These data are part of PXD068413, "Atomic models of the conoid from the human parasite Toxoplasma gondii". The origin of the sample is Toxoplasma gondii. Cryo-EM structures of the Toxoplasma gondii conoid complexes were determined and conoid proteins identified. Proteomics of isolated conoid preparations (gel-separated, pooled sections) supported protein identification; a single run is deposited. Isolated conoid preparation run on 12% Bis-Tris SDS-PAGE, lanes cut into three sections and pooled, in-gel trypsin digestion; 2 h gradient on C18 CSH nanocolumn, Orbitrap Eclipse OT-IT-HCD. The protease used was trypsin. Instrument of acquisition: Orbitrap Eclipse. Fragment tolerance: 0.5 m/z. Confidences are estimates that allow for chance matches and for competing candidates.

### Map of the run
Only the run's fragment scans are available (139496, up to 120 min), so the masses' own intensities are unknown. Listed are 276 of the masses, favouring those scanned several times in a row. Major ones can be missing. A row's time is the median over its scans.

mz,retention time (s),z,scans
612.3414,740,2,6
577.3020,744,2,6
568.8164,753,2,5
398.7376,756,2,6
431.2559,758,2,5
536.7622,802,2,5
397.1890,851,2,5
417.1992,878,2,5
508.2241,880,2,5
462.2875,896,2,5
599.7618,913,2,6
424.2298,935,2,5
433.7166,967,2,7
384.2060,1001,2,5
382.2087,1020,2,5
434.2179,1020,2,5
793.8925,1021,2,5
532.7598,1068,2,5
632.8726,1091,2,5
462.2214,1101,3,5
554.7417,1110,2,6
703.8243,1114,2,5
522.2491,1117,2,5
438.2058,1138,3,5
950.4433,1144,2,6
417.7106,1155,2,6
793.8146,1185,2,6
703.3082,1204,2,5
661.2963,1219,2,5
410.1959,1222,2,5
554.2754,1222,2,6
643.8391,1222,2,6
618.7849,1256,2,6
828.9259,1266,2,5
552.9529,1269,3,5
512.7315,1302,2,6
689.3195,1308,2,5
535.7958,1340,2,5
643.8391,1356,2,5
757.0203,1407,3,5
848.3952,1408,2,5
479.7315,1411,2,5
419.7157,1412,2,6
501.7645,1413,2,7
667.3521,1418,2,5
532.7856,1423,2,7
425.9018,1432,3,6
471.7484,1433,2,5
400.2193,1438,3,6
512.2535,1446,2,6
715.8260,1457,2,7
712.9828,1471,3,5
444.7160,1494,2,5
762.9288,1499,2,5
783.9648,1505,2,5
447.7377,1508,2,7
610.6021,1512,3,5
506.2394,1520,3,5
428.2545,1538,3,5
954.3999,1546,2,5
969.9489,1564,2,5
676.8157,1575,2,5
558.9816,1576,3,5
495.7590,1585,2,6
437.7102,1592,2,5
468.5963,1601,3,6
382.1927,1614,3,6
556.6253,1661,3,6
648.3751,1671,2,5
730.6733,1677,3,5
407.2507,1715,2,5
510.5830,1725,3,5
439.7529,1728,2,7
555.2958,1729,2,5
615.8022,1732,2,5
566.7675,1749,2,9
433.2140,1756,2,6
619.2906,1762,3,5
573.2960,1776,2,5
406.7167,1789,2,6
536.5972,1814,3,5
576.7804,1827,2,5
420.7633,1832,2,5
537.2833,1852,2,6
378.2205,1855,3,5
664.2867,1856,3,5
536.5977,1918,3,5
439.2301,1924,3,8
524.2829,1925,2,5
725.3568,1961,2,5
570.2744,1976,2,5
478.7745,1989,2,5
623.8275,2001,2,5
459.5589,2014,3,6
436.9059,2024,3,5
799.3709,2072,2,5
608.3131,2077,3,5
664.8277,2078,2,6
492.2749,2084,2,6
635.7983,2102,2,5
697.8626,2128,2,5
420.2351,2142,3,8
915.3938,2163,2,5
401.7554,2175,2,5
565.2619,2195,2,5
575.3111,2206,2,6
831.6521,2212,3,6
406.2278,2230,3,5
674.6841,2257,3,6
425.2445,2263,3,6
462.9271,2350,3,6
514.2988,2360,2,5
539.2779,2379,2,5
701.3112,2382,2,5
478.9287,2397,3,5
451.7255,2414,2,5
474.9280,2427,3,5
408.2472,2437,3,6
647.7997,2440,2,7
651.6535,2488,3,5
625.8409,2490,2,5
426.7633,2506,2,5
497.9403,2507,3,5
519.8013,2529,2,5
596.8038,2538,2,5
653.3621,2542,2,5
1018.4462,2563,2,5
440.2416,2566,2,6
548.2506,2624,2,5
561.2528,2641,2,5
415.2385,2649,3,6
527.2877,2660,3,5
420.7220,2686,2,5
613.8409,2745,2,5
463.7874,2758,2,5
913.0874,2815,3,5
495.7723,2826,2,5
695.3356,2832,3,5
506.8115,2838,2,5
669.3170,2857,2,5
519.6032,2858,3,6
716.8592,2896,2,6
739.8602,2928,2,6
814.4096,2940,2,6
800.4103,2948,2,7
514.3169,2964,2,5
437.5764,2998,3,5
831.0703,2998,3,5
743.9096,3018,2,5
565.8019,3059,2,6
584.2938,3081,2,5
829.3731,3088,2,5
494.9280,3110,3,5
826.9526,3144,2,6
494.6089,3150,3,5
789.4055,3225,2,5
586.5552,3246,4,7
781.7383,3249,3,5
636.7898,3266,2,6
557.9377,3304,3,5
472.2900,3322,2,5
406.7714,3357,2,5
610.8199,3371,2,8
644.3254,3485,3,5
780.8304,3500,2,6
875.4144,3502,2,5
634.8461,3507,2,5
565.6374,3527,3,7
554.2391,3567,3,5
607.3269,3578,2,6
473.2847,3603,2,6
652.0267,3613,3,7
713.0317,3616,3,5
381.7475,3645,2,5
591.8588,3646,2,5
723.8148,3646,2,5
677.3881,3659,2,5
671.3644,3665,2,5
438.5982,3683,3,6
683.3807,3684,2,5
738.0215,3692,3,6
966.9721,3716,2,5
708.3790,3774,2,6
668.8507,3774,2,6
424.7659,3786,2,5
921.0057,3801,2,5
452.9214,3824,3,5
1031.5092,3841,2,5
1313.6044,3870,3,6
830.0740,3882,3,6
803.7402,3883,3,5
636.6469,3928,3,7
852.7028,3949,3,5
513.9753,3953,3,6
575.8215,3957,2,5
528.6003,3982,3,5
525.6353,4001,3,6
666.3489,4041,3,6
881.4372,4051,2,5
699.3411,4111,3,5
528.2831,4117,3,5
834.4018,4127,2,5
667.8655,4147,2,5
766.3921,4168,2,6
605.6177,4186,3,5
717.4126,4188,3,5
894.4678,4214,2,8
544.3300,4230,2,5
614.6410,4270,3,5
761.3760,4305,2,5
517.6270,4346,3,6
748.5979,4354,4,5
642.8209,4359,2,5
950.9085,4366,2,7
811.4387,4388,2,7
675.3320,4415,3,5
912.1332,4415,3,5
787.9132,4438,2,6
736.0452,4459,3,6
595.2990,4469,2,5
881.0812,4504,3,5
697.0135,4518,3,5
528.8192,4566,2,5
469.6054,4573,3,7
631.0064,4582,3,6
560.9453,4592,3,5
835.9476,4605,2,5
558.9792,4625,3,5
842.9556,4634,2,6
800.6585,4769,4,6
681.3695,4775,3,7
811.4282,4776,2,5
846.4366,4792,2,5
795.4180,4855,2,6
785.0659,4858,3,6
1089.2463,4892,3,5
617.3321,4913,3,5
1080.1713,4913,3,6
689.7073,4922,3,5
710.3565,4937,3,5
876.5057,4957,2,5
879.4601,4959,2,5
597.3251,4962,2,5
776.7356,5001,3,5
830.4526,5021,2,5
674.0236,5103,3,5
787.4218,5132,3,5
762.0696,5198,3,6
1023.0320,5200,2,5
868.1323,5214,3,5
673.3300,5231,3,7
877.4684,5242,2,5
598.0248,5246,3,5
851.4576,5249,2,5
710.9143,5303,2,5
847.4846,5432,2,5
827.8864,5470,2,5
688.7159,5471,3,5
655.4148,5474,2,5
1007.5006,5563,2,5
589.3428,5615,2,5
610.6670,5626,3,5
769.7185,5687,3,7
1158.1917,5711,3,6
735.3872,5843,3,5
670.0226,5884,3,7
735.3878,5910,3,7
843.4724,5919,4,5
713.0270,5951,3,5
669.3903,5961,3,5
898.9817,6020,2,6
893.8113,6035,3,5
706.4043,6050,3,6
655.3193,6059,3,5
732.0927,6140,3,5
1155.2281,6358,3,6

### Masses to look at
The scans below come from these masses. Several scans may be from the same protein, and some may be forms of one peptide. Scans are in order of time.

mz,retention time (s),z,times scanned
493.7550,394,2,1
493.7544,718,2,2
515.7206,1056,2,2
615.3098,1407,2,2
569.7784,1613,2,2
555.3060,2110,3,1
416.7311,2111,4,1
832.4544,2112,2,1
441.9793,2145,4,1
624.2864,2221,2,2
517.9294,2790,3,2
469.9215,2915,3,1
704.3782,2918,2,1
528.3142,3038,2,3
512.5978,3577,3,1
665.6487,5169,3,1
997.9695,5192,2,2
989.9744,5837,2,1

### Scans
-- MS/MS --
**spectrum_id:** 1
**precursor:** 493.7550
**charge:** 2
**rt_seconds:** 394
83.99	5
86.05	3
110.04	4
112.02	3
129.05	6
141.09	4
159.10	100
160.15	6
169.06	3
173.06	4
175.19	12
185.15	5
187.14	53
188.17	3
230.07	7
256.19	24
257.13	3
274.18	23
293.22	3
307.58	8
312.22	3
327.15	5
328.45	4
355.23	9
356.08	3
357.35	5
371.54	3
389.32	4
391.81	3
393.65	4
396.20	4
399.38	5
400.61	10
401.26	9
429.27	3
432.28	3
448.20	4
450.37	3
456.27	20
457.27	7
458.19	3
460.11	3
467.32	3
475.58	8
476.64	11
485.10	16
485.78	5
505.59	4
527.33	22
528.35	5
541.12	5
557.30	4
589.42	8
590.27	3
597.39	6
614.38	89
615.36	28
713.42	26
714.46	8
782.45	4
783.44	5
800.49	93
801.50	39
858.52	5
Fragment annotation:
  175.19 y(1)
  312.22 y(2)
  399.38 y(3)
  456.27 y(4)
  527.33 y(5)
  614.38 y(6)
  307.58 y(6)^2+
  713.42 y(7)
  800.49 y(8)
  400.61 y(8)^2+
  187.14 b(2)
  274.18 b(3)
  597.39 y(6)-NH3
  782.45 y(8)-H2O
  783.44 y(8)-NH3
  169.06 b(2)-H2O
  256.19 b(3)-H2O
  355.23 b(4)-H2O
  159.10 a(2)
  432.28 a(5)
  485.10 precursor-H2O^2+
  110.04 imm H
  457.27 y(4) isotope
  528.35 y(5) isotope
  615.36 y(6) isotope
  714.46 y(7) isotope
  801.50 y(8) isotope
Call: SVSVSAGSHR - 99%
Protein: Bax inhibitor 1, related protein (TGME49_255895, S8F3E8)

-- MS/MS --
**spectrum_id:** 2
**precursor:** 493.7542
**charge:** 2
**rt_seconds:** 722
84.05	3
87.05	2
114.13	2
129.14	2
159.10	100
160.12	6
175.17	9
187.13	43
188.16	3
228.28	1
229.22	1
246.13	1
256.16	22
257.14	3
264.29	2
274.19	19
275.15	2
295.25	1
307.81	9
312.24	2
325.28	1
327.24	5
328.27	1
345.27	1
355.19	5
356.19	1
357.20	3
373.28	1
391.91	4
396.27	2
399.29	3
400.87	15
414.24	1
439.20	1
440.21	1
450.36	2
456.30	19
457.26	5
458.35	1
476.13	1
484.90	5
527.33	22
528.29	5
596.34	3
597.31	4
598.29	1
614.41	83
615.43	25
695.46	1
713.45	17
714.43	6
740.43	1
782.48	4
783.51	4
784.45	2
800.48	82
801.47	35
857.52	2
The same precursor as scan 1, but 5 min later. Shared peaks include that scan's y(3), y(4), y(5), y(6), y(6)^2+, y(7), y(8) and y(8)^2+.
Fragment annotation:
  175.17 y(1)
  312.24 y(2)
  399.29 y(3)
  456.30 y(4)
  527.33 y(5)
  614.41 y(6)
  307.81 y(6)^2+
  713.45 y(7)
  357.20 y(7)^2+
  800.48 y(8)
  400.87 y(8)^2+
  187.13 b(2)
  274.19 b(3)
  596.34 y(6)-H2O
  597.31 y(6)-NH3
  782.48 y(8)-H2O
  783.51 y(8)-NH3
  256.16 b(3)-H2O
  355.19 b(4)-H2O
  159.10 a(2)
  484.90 precursor-H2O^2+
  356.19 b(4)-H2O isotope
  457.26 y(4) isotope
  528.29 y(5) isotope
  598.29 y(6)-NH3 isotope
  615.43 y(6) isotope
  714.43 y(7) isotope
  801.47 y(8) isotope
Call: SVSVSAGSHR - 99%
Protein: Bax inhibitor 1, related protein (TGME49_255895, S8F3E8)

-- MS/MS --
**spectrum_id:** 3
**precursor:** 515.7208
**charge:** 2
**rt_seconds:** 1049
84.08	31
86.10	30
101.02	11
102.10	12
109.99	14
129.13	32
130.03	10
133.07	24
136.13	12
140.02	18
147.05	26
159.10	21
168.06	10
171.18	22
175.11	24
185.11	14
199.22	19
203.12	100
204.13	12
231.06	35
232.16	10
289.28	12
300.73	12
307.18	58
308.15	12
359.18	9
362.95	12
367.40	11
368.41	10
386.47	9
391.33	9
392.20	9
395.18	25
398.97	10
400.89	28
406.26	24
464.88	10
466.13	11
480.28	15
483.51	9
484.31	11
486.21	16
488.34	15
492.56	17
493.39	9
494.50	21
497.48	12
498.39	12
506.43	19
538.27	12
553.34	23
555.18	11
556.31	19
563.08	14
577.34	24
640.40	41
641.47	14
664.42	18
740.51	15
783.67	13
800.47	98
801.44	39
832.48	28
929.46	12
Fragment annotation:
  147.05 y(1)
  307.18 y(2)
  406.26 y(3)
  553.34 y(4)
  640.40 y(5)
  800.47 y(6)
  400.89 y(6)^2+
  929.46 y(7)
  231.06 b(2)
  129.13 y(1)-H2O
  203.12 a(2)
  641.47 y(5) isotope
  801.44 y(6) isotope
Call: TEC[Carbamidomethyl]SFVC[Carbamidomethyl]K - 99%
Protein: Bax inhibitor 1, related protein (TGME49_255895, S8F3E8)

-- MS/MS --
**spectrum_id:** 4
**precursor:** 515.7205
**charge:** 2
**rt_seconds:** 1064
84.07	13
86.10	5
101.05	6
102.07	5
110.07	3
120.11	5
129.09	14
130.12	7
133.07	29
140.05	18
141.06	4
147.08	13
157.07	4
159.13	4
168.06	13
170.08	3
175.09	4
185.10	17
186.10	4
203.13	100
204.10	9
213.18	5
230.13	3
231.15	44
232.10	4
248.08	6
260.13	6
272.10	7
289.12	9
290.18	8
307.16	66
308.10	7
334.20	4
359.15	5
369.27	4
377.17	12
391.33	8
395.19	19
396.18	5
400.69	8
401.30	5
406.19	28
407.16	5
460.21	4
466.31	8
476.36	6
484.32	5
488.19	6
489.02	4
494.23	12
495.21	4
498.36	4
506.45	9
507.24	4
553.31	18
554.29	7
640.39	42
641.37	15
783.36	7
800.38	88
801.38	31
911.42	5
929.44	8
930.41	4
The same precursor as scan 3 and at about the same time. Recurring here: scan 3's y(1), y(2), y(3), y(4), y(5), y(6), y(6)^2+ and y(7).
Fragment annotation:
  147.08 y(1)
  307.16 y(2)
  406.19 y(3)
  553.31 y(4)
  640.39 y(5)
  800.38 y(6)
  400.69 y(6)^2+
  929.44 y(7)
  231.15 b(2)
  129.09 y(1)-H2O
  289.12 y(2)-H2O
  783.36 y(6)-NH3
  911.42 y(7)-H2O
  213.18 b(2)-H2O
  460.21 b(4)-H2O
  203.13 a(2)
  120.11 imm F
  407.16 y(3) isotope
  554.29 y(4) isotope
  641.37 y(5) isotope
  801.38 y(6) isotope
  930.41 y(7) isotope
Call: TEC[Carbamidomethyl]SFVC[Carbamidomethyl]K - 99%
Protein: Bax inhibitor 1, related protein (TGME49_255895, S8F3E8)

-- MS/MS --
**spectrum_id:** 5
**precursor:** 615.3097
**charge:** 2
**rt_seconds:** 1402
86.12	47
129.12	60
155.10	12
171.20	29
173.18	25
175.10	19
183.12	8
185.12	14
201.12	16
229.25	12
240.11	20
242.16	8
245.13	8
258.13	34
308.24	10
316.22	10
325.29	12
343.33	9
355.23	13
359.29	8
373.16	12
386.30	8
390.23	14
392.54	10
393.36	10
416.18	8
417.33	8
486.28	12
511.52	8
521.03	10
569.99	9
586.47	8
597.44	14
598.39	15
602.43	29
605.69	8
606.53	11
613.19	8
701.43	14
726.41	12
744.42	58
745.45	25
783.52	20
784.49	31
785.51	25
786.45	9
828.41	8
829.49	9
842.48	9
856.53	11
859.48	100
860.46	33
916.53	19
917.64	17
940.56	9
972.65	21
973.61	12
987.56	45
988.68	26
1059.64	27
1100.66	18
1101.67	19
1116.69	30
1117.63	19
Fragment annotation:
  175.10 y(1)
  390.23 y(3)
  308.24 y(5)^2+
  744.42 y(6)
  859.48 y(7)
  972.65 y(8)
  1059.64 y(9)
  1116.69 y(10)
  171.20 b(2)
  258.13 b(3)
  486.28 b(5)
  726.41 y(6)-H2O
  842.48 y(7)-NH3
  240.11 b(3)-H2O
  343.33 a(4)
  597.44 b(6)-H2O or y(5)-H2O
  606.53 precursor-H2O^2+
  745.45 y(6) isotope
  860.46 y(7) isotope
  973.61 y(8) isotope
  1117.63 y(10) isotope
Call: LGSLDEPQTNR - 99%
Protein: Bax inhibitor 1, related protein (TGME49_255895, S8F3E8)

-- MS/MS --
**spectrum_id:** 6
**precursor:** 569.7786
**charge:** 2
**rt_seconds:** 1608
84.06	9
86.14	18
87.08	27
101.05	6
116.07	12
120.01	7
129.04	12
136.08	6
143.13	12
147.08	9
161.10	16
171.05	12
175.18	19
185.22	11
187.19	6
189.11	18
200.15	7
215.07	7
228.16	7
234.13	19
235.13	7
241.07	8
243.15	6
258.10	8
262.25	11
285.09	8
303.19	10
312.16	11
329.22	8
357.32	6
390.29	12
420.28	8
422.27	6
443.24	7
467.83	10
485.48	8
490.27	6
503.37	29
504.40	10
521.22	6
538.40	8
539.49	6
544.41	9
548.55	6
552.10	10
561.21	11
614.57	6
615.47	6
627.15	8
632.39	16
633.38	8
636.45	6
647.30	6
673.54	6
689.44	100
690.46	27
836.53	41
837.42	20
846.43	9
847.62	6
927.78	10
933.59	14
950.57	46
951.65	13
Fragment annotation:
  175.18 y(1)
  262.25 y(2)
  390.29 y(3)
  503.37 y(4)
  632.39 y(5)
  689.44 y(6)
  836.53 y(7)
  950.57 y(8)
  189.11 b(2)
  303.19 b(3)
  636.45 b(6)
  615.47 y(5)-NH3
  171.05 b(2)-H2O
  285.09 b(3)-H2O
  490.27 b(5)-NH3
  161.10 a(2)
  422.27 a(4)
  86.14 imm L/I
  120.01 imm F
  504.40 y(4) isotope
  633.38 y(5) isotope
  690.46 y(6) isotope
  837.42 y(7) isotope
  951.65 y(8) isotope
Call: STNFGELQSR - 99%
Protein: Bax inhibitor 1, related protein (TGME49_255895, S8F3E8)

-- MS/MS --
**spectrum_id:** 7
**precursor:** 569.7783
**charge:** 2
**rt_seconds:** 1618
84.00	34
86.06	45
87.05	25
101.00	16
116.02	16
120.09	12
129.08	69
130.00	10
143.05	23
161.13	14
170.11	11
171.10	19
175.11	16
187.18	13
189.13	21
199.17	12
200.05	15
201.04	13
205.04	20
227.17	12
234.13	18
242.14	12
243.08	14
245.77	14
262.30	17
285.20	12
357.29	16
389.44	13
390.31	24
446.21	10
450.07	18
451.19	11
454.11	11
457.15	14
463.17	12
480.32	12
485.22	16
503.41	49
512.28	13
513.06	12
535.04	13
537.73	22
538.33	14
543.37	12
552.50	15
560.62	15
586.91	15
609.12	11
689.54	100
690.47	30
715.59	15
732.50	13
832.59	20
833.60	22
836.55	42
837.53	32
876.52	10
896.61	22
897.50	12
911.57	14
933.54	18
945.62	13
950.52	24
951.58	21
Same precursor as scan 6 and at about the same time. Recurring here: that scan's b(2), y(1), y(2), y(3), y(4), y(6), y(7) and y(8).
Fragment annotation:
  175.11 y(1)
  262.30 y(2)
  390.31 y(3)
  503.41 y(4)
  689.54 y(6)
  836.55 y(7)
  950.52 y(8)
  189.13 b(2)
  933.54 y(8)-NH3
  171.10 b(2)-H2O
  285.20 b(3)-H2O
  161.13 a(2)
  86.06 imm L/I
  120.09 imm F
  690.47 y(6) isotope
Call: STNFGELQSR - 99%
Protein: Bax inhibitor 1, related protein (TGME49_255895, S8F3E8)

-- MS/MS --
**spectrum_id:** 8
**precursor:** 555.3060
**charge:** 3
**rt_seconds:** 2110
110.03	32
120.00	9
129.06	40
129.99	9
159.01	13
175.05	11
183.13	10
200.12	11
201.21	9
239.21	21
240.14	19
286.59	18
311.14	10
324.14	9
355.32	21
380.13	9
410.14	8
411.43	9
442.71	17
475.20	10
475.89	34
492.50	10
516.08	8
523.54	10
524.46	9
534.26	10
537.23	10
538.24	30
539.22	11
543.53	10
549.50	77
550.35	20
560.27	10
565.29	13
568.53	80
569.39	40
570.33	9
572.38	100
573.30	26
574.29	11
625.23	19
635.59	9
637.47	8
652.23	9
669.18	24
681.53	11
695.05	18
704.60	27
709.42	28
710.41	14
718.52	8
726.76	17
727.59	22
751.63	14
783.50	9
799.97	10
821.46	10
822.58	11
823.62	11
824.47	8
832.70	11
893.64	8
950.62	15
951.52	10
Fragment annotation:
  175.05 y(1)
  475.20 y(4)
  572.38 y(5)
  709.42 y(6)
  822.58 y(7)
  893.64 y(8)
  950.62 y(9)
  475.89 y(9)^2+
  568.53 y(10)^2+
  669.18 y(12)^2+
  704.60 y(13)^2+
  129.06 b(2)^2+
  681.53 b(13)^2+
  239.21 b(2)-H2O
  538.24 b(10)-H2O^2+ or b(10)-NH3^2+
  549.50 precursor-H2O^3+
  110.03 imm H
  159.01 imm W
  573.30 y(5) isotope
  710.41 y(6) isotope
  951.52 y(9) isotope
Call: QKASLWGALHPATQR - 99%
Protein: Bax inhibitor 1, related protein (TGME49_255895, S8F3E8)

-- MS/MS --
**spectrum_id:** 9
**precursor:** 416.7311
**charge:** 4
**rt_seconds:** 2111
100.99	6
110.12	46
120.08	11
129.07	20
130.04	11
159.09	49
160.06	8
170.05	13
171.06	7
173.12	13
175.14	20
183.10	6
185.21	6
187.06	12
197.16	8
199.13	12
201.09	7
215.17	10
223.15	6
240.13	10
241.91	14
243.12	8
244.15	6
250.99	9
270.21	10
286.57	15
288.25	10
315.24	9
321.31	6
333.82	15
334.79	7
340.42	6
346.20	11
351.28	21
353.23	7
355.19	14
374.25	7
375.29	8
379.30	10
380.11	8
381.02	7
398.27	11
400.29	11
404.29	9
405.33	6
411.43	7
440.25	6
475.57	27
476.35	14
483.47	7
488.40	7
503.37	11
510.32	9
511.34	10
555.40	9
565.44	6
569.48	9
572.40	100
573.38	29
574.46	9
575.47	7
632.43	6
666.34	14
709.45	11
The same neutral mass as scan 8, at another charge and at about the same time. Shared peaks include scan 8's y(1), y(5) and y(6).
Fragment annotation:
  175.14 y(1)
  404.29 y(3)
  572.40 y(5)
  709.45 y(6)
  555.40 y(5)-NH3
  398.27 b(4)-NH3
  510.32 b(5)-H2O
  511.34 b(5)-NH3
  110.12 imm H
  159.09 imm W
  573.38 y(5) isotope
Call: QKASLWGALHPATQR - 99%
Protein: Bax inhibitor 1, related protein (TGME49_255895, S8F3E8)

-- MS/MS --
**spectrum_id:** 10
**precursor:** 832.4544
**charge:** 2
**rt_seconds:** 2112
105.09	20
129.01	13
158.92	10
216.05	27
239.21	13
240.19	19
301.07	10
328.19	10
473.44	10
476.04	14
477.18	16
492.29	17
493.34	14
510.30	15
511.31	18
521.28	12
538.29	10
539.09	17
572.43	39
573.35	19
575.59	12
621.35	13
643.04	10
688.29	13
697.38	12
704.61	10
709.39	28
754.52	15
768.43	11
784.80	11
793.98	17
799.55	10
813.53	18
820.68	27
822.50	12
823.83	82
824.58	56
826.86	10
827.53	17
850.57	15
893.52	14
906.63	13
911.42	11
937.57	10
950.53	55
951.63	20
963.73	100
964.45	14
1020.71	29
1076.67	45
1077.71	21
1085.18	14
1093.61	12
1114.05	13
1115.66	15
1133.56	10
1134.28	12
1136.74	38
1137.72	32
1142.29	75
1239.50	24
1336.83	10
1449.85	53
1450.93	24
Same neutral mass as scan 8, in a different charge state and at about the same time. Recurring here: scan 8's y(5), y(6), y(7), y(8), y(9), y(9)^2+ and y(13)^2+.
Fragment annotation:
  572.43 y(5)
  709.39 y(6)
  822.50 y(7)
  893.52 y(8)
  950.53 y(9)
  476.04 y(9)^2+
  1136.74 y(10)
  1336.83 y(12)
  704.61 y(13)^2+
  768.43 y(14)^2+
  328.19 b(3)
  239.21 b(2)-H2O
  240.19 b(2)-NH3
  510.30 b(5)-H2O
  511.31 b(5)-NH3
  697.38 b(6)-NH3
  754.52 b(7)-NH3
  937.57 b(9)-H2O
  823.83 precursor-H2O^2+
  158.92 imm W
  573.35 y(5) isotope
  951.63 y(9) isotope
  1137.72 y(10) isotope
Call: QKASLWGALHPATQR - 99%
Protein: Bax inhibitor 1, related protein (TGME49_255895, S8F3E8)

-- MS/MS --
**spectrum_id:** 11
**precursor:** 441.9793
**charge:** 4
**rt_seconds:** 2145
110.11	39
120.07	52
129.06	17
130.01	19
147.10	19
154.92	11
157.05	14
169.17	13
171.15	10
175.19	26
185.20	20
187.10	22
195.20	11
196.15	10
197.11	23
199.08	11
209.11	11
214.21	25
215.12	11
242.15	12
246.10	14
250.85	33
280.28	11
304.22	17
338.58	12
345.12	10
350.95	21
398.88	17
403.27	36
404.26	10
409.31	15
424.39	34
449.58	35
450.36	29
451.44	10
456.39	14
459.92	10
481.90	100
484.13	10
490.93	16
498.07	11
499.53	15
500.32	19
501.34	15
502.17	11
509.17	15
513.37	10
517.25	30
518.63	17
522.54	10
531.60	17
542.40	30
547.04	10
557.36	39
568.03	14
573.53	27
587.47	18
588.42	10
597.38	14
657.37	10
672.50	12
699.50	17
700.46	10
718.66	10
Fragment annotation:
  175.19 y(1)
  304.22 y(2)
  403.27 y(3)
  500.32 y(4)
  250.85 y(4)^2+
  557.36 y(5)
  459.92 y(8)^2+
  214.21 b(2)
  350.95 b(6)^2+
  424.39 b(7)^2+
  481.90 b(8)^2+
  197.11 b(2)-NH3
  110.11 imm H
  120.07 imm F
  404.26 y(3) isotope
Call: GRHVHLM[Oxidation]DVFGPVER - 99%
Protein: Bax inhibitor 1, related protein (TGME49_255895, S8F3E8)

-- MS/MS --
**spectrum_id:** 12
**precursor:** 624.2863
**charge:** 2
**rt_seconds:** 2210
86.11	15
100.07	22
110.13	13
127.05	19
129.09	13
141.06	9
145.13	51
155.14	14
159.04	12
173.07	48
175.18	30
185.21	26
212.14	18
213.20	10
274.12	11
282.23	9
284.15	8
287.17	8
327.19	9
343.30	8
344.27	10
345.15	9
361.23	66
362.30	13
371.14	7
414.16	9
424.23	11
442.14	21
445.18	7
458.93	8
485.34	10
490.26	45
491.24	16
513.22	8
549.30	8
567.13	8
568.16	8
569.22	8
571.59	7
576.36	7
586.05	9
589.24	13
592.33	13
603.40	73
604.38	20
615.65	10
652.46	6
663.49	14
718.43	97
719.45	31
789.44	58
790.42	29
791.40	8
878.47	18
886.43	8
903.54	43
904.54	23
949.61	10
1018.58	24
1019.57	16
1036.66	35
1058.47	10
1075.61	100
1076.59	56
Fragment annotation:
  175.18 y(1)
  361.23 y(2)
  490.26 y(3)
  603.40 y(4)
  718.43 y(5)
  789.44 y(6)
  903.54 y(7)
  1018.58 y(8)
  1075.61 y(9)
  173.07 b(2)
  345.15 b(4)
  343.30 y(2)-H2O
  344.27 y(2)-NH3
  886.43 y(7)-NH3
  1058.47 y(9)-NH3
  155.14 b(2)-H2O
  212.14 b(3)-H2O
  327.19 b(4)-H2O
  442.14 b(5)-NH3
  513.22 b(6)-NH3
  145.13 a(2)
  86.11 imm L/I
  159.04 imm W
  362.30 y(2) isotope
  491.24 y(3) isotope
  604.38 y(4) isotope
  719.45 y(5) isotope
  790.42 y(6) isotope
  904.54 y(7) isotope
  1019.57 y(8) isotope
  1076.59 y(9) isotope
Call: ATGDNADLEWR - 99%
Protein: Bax inhibitor 1, related protein (TGME49_255895, S8F3E8)

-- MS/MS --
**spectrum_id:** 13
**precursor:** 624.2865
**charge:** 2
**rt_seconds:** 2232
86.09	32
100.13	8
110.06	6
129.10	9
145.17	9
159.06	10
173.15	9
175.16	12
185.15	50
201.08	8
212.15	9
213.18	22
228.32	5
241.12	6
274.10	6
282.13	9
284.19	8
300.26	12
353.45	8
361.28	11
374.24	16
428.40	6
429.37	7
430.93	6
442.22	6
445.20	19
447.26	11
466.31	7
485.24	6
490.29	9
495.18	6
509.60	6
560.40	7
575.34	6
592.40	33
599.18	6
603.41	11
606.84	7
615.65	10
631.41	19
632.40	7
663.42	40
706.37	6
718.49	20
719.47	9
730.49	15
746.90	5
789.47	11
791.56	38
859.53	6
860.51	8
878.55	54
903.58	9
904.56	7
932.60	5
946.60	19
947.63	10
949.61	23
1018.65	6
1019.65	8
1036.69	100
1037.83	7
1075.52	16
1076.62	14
The same precursor as scan 12 and at about the same time. Recurring here: that scan's y(2), y(3), y(4), y(5), y(6), y(7), y(8) and y(9).
Fragment annotation:
  175.16 y(1)
  361.28 y(2)
  490.29 y(3)
  603.41 y(4)
  718.49 y(5)
  789.47 y(6)
  903.58 y(7)
  1018.65 y(8)
  1075.52 y(9)
  173.15 b(2)
  212.15 b(3)-H2O
  213.18 b(3)-NH3
  442.22 b(5)-NH3
  145.17 a(2)
  859.53 a(9)
  615.65 precursor-H2O^2+
  86.09 imm L/I
  159.06 imm W
  719.47 y(5) isotope
  1076.62 y(9) isotope
Call: ATGDNADLEWR - 99%
Protein: Bax inhibitor 1, related protein (TGME49_255895, S8F3E8)

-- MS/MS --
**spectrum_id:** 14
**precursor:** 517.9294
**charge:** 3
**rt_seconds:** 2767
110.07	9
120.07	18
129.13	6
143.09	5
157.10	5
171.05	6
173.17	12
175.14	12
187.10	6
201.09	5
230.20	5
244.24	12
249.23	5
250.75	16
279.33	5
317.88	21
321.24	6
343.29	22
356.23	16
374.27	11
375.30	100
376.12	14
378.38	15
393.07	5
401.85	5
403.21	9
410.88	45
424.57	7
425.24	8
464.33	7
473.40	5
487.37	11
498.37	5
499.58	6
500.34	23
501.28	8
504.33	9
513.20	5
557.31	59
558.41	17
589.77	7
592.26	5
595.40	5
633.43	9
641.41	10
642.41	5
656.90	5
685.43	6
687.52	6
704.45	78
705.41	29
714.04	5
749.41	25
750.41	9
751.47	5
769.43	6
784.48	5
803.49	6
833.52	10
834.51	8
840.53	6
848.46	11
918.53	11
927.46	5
Against scan 11, this peptide measures about 213.12 Da lighter. Recurring here: that scan's y(1), y(3), y(4) and y(5). Moved by the same mass, divided by the ion's charge: that scan's b(6)^2+ to 244.24 (b(4)^2+ here), b(7)^2+ to 317.88 (b(5)^2+ here), b(8)^2+ to 375.30 (b(6)^2+ here).
Fragment annotation:
  175.14 y(1)
  403.21 y(3)
  500.34 y(4)
  557.31 y(5)
  279.33 y(5)^2+
  704.45 y(6)
  803.49 y(7)
  918.53 y(8)
  589.77 y(10)^2+
  374.27 b(3)
  487.37 b(4)
  244.24 b(4)^2+
  317.88 b(5)^2+
  749.41 b(6)
  375.30 b(6)^2+
  848.46 b(7)
  498.37 b(8)^2+
  356.23 b(3)-H2O
  250.75 y(4)^2+ or b(6)^3+
  120.07 imm F
  501.28 y(4) isotope
  558.41 y(5) isotope
  705.41 y(6) isotope
  750.41 b(6) isotope
Call: HVHLM[Oxidation]DVFGPVER - 99%
Protein: Bax inhibitor 1, related protein (TGME49_255895, S8F3E8)

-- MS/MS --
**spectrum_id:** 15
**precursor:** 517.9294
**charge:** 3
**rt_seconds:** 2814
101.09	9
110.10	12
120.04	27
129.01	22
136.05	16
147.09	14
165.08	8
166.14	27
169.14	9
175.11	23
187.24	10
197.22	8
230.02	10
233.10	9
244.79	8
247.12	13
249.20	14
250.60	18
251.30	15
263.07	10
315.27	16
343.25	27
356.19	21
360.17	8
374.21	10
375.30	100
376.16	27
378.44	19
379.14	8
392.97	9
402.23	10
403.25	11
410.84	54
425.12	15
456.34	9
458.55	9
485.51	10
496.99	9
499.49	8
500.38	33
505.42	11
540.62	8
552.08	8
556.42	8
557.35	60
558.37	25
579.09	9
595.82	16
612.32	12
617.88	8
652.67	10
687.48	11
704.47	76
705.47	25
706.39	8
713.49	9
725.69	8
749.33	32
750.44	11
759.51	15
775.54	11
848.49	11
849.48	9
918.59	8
The same precursor as scan 14. The peaks in common include scan 14's b(6)^2+, b(7), y(1), y(3), y(4), y(5), y(6) and y(8).
Fragment annotation:
  175.11 y(1)
  403.25 y(3)
  500.38 y(4)
  557.35 y(5)
  704.47 y(6)
  402.23 y(7)^2+
  918.59 y(8)
  374.21 b(3)
  749.33 b(6)
  375.30 b(6)^2+
  848.49 b(7)
  356.19 b(3)-H2O
  110.10 imm H
  120.04 imm F
  558.37 y(5) isotope
  705.47 y(6) isotope
  750.44 b(6) isotope
Call: HVHLM[Oxidation]DVFGPVER - 99%
Protein: Bax inhibitor 1, related protein (TGME49_255895, S8F3E8)

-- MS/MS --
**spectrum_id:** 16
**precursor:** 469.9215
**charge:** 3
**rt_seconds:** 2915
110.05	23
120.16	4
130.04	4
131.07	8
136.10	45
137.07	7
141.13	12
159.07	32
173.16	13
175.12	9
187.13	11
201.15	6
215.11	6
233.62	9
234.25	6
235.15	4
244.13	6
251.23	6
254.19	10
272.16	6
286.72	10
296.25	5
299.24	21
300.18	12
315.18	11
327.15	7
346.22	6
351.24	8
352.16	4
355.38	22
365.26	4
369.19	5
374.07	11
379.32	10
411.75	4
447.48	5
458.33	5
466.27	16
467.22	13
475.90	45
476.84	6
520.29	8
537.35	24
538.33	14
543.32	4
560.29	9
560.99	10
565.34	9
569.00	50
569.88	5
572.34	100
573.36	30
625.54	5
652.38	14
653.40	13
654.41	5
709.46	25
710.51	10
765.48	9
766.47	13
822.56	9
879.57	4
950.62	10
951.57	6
Against scan 10, this peptide measures about 256.15 Da lighter. Shared peaks include that scan's y(5), y(6), y(7), y(9) and y(9)^2+.
Fragment annotation:
  175.12 y(1)
  572.34 y(5)
  286.72 y(5)^2+
  709.46 y(6)
  355.38 y(6)^2+
  822.56 y(7)
  447.48 y(8)^2+
  950.62 y(9)
  475.90 y(9)^2+
  569.00 y(10)^2+
  625.54 y(11)^2+
  272.16 b(3)
  346.22 y(6)-H2O^2+
  141.13 b(2)-H2O
  254.19 b(3)-H2O
  131.07 a(2)
  244.13 a(3)
  110.05 imm H
  573.36 y(5) isotope
  710.51 y(6) isotope
  951.57 y(9) isotope
Call: ASLWGALHPATQR - 99%
Protein: Bax inhibitor 1, related protein (TGME49_255895, S8F3E8)

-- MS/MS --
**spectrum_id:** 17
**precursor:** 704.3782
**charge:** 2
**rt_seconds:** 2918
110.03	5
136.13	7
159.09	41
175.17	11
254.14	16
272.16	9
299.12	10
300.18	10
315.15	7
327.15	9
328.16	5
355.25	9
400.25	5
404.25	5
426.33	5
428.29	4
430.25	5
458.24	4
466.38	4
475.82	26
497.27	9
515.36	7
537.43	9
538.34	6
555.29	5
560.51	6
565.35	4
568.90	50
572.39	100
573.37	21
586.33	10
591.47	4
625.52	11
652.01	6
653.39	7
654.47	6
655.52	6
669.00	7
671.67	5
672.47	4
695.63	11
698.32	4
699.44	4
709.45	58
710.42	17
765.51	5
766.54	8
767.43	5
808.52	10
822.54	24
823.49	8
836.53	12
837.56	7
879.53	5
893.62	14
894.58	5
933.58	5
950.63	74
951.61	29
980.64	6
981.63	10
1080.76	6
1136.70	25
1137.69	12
The same neutral mass as scan 16, at another charge and at about the same time. Recurring here: that scan's y(5), y(6), y(6)^2+, y(7), y(9), y(9)^2+, y(10)^2+ and y(11)^2+.
Fragment annotation:
  175.17 y(1)
  404.25 y(3)
  572.39 y(5)
  709.45 y(6)
  355.25 y(6)^2+
  822.54 y(7)
  893.62 y(8)
  950.63 y(9)
  475.82 y(9)^2+
  1136.70 y(10)
  568.90 y(10)^2+
  625.52 y(11)^2+
  669.00 y(12)^2+
  272.16 b(3)
  515.36 b(5)
  586.33 b(6)
  699.44 b(7)
  836.53 b(8)
  555.29 y(5)-NH3
  254.14 b(3)-H2O
  497.27 b(5)-H2O
  430.25 a(4)
  808.52 a(8)
  695.63 precursor-H2O^2+
  110.03 imm H
  573.37 y(5) isotope
  710.42 y(6) isotope
  823.49 y(7) isotope
  837.56 b(8) isotope
  894.58 y(8) isotope
  951.61 y(9) isotope
  1137.69 y(10) isotope
Call: ASLWGALHPATQR - 99%
Protein: Bax inhibitor 1, related protein (TGME49_255895, S8F3E8)

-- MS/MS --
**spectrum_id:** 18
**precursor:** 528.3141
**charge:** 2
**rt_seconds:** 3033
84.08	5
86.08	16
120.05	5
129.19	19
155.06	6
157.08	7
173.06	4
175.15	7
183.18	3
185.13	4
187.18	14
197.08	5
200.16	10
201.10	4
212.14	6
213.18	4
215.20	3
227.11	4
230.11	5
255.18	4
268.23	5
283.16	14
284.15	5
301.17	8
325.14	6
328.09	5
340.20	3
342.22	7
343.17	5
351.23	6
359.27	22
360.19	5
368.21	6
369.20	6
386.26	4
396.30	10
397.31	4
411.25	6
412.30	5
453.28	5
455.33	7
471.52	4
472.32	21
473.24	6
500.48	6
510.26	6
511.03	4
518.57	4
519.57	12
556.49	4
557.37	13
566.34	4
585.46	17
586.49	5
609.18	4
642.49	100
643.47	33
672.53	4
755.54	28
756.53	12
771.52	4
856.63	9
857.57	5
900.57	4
Fragment annotation:
  175.15 y(1)
  359.27 y(3)
  472.32 y(4)
  585.46 y(5)
  642.49 y(6)
  755.54 y(7)
  856.63 y(8)
  129.19 b(2)
  200.16 b(3)
  301.17 b(4)
  342.22 y(3)-NH3
  283.16 b(4)-H2O
  396.30 b(5)-H2O
  453.28 b(6)-H2O
  566.34 b(7)-H2O
  386.26 a(5)
  519.57 precursor-H2O^2+
  86.08 imm L/I
  360.19 y(3) isotope
  473.24 y(4) isotope
  586.49 y(5) isotope
  643.47 y(6) isotope
  756.53 y(7) isotope
  857.57 y(8) isotope
Call: AGATLGILPSR - 99%
Protein: Bax inhibitor 1, related protein (TGME49_255895, S8F3E8)

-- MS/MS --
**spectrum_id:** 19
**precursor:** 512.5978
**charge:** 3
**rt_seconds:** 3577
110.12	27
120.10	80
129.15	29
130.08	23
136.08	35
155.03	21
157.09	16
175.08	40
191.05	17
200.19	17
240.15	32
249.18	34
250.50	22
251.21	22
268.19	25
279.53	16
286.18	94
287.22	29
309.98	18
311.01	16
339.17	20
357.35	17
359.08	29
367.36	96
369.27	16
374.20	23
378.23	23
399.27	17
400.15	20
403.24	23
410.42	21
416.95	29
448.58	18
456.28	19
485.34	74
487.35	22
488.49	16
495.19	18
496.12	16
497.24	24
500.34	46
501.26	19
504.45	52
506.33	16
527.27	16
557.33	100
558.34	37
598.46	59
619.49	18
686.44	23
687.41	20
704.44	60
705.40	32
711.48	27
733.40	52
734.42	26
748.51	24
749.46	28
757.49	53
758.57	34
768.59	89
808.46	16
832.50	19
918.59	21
Against scan 14, the neutral mass is about 15.99 Da lighter. The peaks in common include that scan's b(3), b(4), y(1), y(3), y(4), y(5), y(6) and y(8). Shifted by that mass, divided by the ion's charge: that scan's b(5)^2+ to 309.98, b(6) to 733.40, b(6)^2+ to 367.36, b(7) to 832.50.
Fragment annotation:
  175.08 y(1)
  403.24 y(3)
  500.34 y(4)
  557.33 y(5)
  704.44 y(6)
  918.59 y(8)
  374.20 b(3)
  487.35 b(4)
  309.98 b(5)^2+
  733.40 b(6)
  367.36 b(6)^2+
  832.50 b(7)
  416.95 b(7)^2+
  686.44 y(6)-H2O
  110.12 imm H
  120.10 imm F
  501.26 y(4) isotope
  558.34 y(5) isotope
  705.40 y(6) isotope
  734.42 b(6) isotope
Call: HVHLMDVFGPVER - 99%
Protein: Bax inhibitor 1, related protein (TGME49_255895, S8F3E8)

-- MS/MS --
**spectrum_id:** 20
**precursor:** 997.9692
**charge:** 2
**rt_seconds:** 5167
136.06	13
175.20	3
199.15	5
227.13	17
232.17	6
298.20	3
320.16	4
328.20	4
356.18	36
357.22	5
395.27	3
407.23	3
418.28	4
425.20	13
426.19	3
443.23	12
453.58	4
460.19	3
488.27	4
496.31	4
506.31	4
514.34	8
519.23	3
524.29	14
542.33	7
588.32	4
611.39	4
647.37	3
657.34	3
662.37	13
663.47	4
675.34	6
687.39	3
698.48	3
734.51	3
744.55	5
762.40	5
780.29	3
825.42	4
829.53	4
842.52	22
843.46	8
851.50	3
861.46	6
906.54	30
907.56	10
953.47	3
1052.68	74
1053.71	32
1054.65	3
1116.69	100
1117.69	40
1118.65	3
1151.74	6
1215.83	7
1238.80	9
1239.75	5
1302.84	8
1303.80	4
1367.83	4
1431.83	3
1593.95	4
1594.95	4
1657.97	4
Fragment annotation:
  232.17 y(2)
  418.28 y(3)
  662.37 y(5)
  906.54 y(7)
  1116.69 y(9)
  1215.83 y(10)
  1302.84 y(11)
  1431.83 y(12)
  1657.97 y(14)
  829.53 y(14)^2+
  780.29 b(7)
  320.16 b(3)-H2O
  675.34 b(6)-H2O
  762.40 b(7)-H2O
  861.46 b(8)-H2O
  407.23 a(4)
  851.50 a(8)
  136.06 imm Y
  663.47 y(5) isotope
  907.56 y(7) isotope
  1117.69 y(9) isotope
  1303.80 y(11) isotope
Call: SSYPEESVPIPM[Oxidation]PFWGR - 99%
Protein: Bax inhibitor 1, related protein (TGME49_255895, S8F3E8)

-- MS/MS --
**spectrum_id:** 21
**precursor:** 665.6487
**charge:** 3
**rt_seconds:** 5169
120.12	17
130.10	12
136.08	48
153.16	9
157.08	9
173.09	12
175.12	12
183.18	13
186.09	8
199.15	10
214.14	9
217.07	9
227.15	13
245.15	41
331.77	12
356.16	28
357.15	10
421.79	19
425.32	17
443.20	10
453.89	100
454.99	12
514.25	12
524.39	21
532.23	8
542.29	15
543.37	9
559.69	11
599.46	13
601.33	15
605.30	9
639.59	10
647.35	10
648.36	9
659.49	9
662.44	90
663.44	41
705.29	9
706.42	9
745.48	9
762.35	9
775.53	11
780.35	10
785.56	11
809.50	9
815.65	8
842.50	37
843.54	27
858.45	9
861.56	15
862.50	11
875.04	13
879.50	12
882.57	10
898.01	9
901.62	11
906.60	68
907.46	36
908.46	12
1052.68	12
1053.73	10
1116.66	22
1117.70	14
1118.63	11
The same neutral mass as scan 20, in a different charge state and at about the same time. Shared peaks include that scan's b(7), y(5), y(7) and y(9).
Fragment annotation:
  662.44 y(5)
  331.77 y(5)^2+
  809.50 y(6)
  906.60 y(7)
  453.89 y(7)^2+
  1116.66 y(9)
  780.35 b(7)
  879.50 b(8)
  882.57 b(15)^2+
  214.14 y(2)-H2O
  762.35 b(7)-H2O
  157.08 b(2)-H2O or y(1)-H2O
  175.12 y(1) or b(2)
  120.12 imm F
  136.08 imm Y
  663.44 y(5) isotope
  907.46 y(7) isotope
  1117.70 y(9) isotope
Call: SSYPEESVPIPM[Oxidation]PFWGR - 90%
Protein: Bax inhibitor 1, related protein (TGME49_255895, S8F3E8)

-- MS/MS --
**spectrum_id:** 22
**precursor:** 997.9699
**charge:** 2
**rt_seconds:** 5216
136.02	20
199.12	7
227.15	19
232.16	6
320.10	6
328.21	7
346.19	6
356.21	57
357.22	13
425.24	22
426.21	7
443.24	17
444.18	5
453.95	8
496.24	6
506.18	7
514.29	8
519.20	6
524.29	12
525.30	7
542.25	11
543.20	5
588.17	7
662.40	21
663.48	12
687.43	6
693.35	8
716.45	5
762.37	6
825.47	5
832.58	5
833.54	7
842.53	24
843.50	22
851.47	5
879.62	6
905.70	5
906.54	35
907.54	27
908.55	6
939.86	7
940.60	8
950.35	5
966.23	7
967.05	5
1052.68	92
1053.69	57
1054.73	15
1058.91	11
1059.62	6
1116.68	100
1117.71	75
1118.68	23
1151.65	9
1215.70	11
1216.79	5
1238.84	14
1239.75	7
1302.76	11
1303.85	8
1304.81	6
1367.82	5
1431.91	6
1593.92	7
The same neutral mass as scan 21, in a different charge state. Recurring here: scan 21's b(8), y(5), y(7) and y(9).
Fragment annotation:
  232.16 y(2)
  662.40 y(5)
  906.54 y(7)
  1116.68 y(9)
  1215.70 y(10)
  1302.76 y(11)
  1431.91 y(12)
  716.45 y(12)^2+
  693.35 b(6)
  879.62 b(8)
  320.10 b(3)-H2O
  762.37 b(7)-H2O
  851.47 a(8)
  136.02 imm Y
  663.48 y(5) isotope
  1117.71 y(9) isotope
  1216.79 y(10) isotope
  1303.85 y(11) isotope
Call: SSYPEESVPIPM[Oxidation]PFWGR - 90%
Protein: Bax inhibitor 1, related protein (TGME49_255895, S8F3E8)

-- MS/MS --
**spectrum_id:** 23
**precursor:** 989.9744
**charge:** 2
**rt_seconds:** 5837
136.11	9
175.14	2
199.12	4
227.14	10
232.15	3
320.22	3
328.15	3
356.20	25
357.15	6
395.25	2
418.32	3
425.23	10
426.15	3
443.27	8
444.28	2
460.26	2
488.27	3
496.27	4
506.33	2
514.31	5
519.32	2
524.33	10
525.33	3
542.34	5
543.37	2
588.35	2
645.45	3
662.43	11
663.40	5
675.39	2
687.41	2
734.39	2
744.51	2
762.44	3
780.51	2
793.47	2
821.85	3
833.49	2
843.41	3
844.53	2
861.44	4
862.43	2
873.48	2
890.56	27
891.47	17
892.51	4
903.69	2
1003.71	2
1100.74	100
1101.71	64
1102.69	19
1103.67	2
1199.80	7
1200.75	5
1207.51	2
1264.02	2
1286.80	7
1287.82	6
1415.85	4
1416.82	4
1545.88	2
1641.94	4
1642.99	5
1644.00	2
Compared with scan 20, this peptide measures about 15.99 Da lighter. The peaks in common include scan 20's b(7), y(2), y(3) and y(5). Moved by the same mass: scan 20's y(7) to 890.56, y(9) to 1100.74, y(10) to 1199.80, y(11) to 1286.80, y(12) to 1415.85.
Fragment annotation:
  232.15 y(2)
  418.32 y(3)
  662.43 y(5)
  793.47 y(6)
  890.56 y(7)
  1003.71 y(8)
  1100.74 y(9)
  1199.80 y(10)
  1286.80 y(11)
  1415.85 y(12)
  1641.94 y(14)
  780.51 b(7)
  645.45 y(5)-NH3
  873.48 y(7)-NH3
  320.22 b(3)-H2O
  675.39 b(6)-H2O
  762.44 b(7)-H2O
  861.44 b(8)-H2O
  136.11 imm Y
  663.40 y(5) isotope
  862.43 b(8)-H2O isotope
  891.47 y(7) isotope
  1101.71 y(9) isotope
  1200.75 y(10) isotope
  1287.82 y(11) isotope
  1416.82 y(12) isotope
  1642.99 y(14) isotope
Call: SSYPEESVPIPMPFWGR - 99%
Protein: Bax inhibitor 1, related protein (TGME49_255895, S8F3E8)

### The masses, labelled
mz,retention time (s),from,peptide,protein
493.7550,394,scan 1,SVSVSAGSHR,"Bax inhibitor 1, related protein (S8F3E8)"
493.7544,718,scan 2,SVSVSAGSHR,"Bax inhibitor 1, related protein (S8F3E8)"
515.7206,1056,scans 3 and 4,TEC[Carbamidomethyl]SFVC[Carbamidomethyl]K,"Bax inhibitor 1, related protein (S8F3E8)"
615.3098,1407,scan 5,LGSLDEPQTNR,"Bax inhibitor 1, related protein (S8F3E8)"
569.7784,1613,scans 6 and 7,STNFGELQSR,"Bax inhibitor 1, related protein (S8F3E8)"
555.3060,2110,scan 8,QKASLWGALHPATQR,"Bax inhibitor 1, related protein (S8F3E8)"
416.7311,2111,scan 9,QKASLWGALHPATQR,"Bax inhibitor 1, related protein (S8F3E8)"
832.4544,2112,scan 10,QKASLWGALHPATQR,"Bax inhibitor 1, related protein (S8F3E8)"
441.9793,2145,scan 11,GRHVHLM[Oxidation]DVFGPVER,"Bax inhibitor 1, related protein (S8F3E8)"
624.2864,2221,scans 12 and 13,ATGDNADLEWR,"Bax inhibitor 1, related protein (S8F3E8)"
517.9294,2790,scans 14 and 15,HVHLM[Oxidation]DVFGPVER,"Bax inhibitor 1, related protein (S8F3E8)"
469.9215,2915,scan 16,ASLWGALHPATQR,"Bax inhibitor 1, related protein (S8F3E8)"
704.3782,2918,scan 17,ASLWGALHPATQR,"Bax inhibitor 1, related protein (S8F3E8)"
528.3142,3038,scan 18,AGATLGILPSR,"Bax inhibitor 1, related protein (S8F3E8)"
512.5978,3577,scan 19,HVHLMDVFGPVER,"Bax inhibitor 1, related protein (S8F3E8)"
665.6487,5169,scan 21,SSYPEESVPIPM[Oxidation]PFWGR,"Bax inhibitor 1, related protein (S8F3E8)"
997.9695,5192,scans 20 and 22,SSYPEESVPIPM[Oxidation]PFWGR,"Bax inhibitor 1, related protein (S8F3E8)"
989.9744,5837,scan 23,SSYPEESVPIPMPFWGR,"Bax inhibitor 1, related protein (S8F3E8)"

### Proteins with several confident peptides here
- Scans 1, 2, 3, 4, 5, 6, 7, 8, 9, 10, 11, 12, 13, 14, 15, 16, 17, 18, 19, 20, 21, 22 and 23: 11 peptides of Bax inhibitor 1, related protein (TGME49_255895, S8F3E8). These scans cover residues 253-263, 275-295, 300-316, 389-399, 403-412, 427-441, 449-456 and 460-474 of its 556 residues.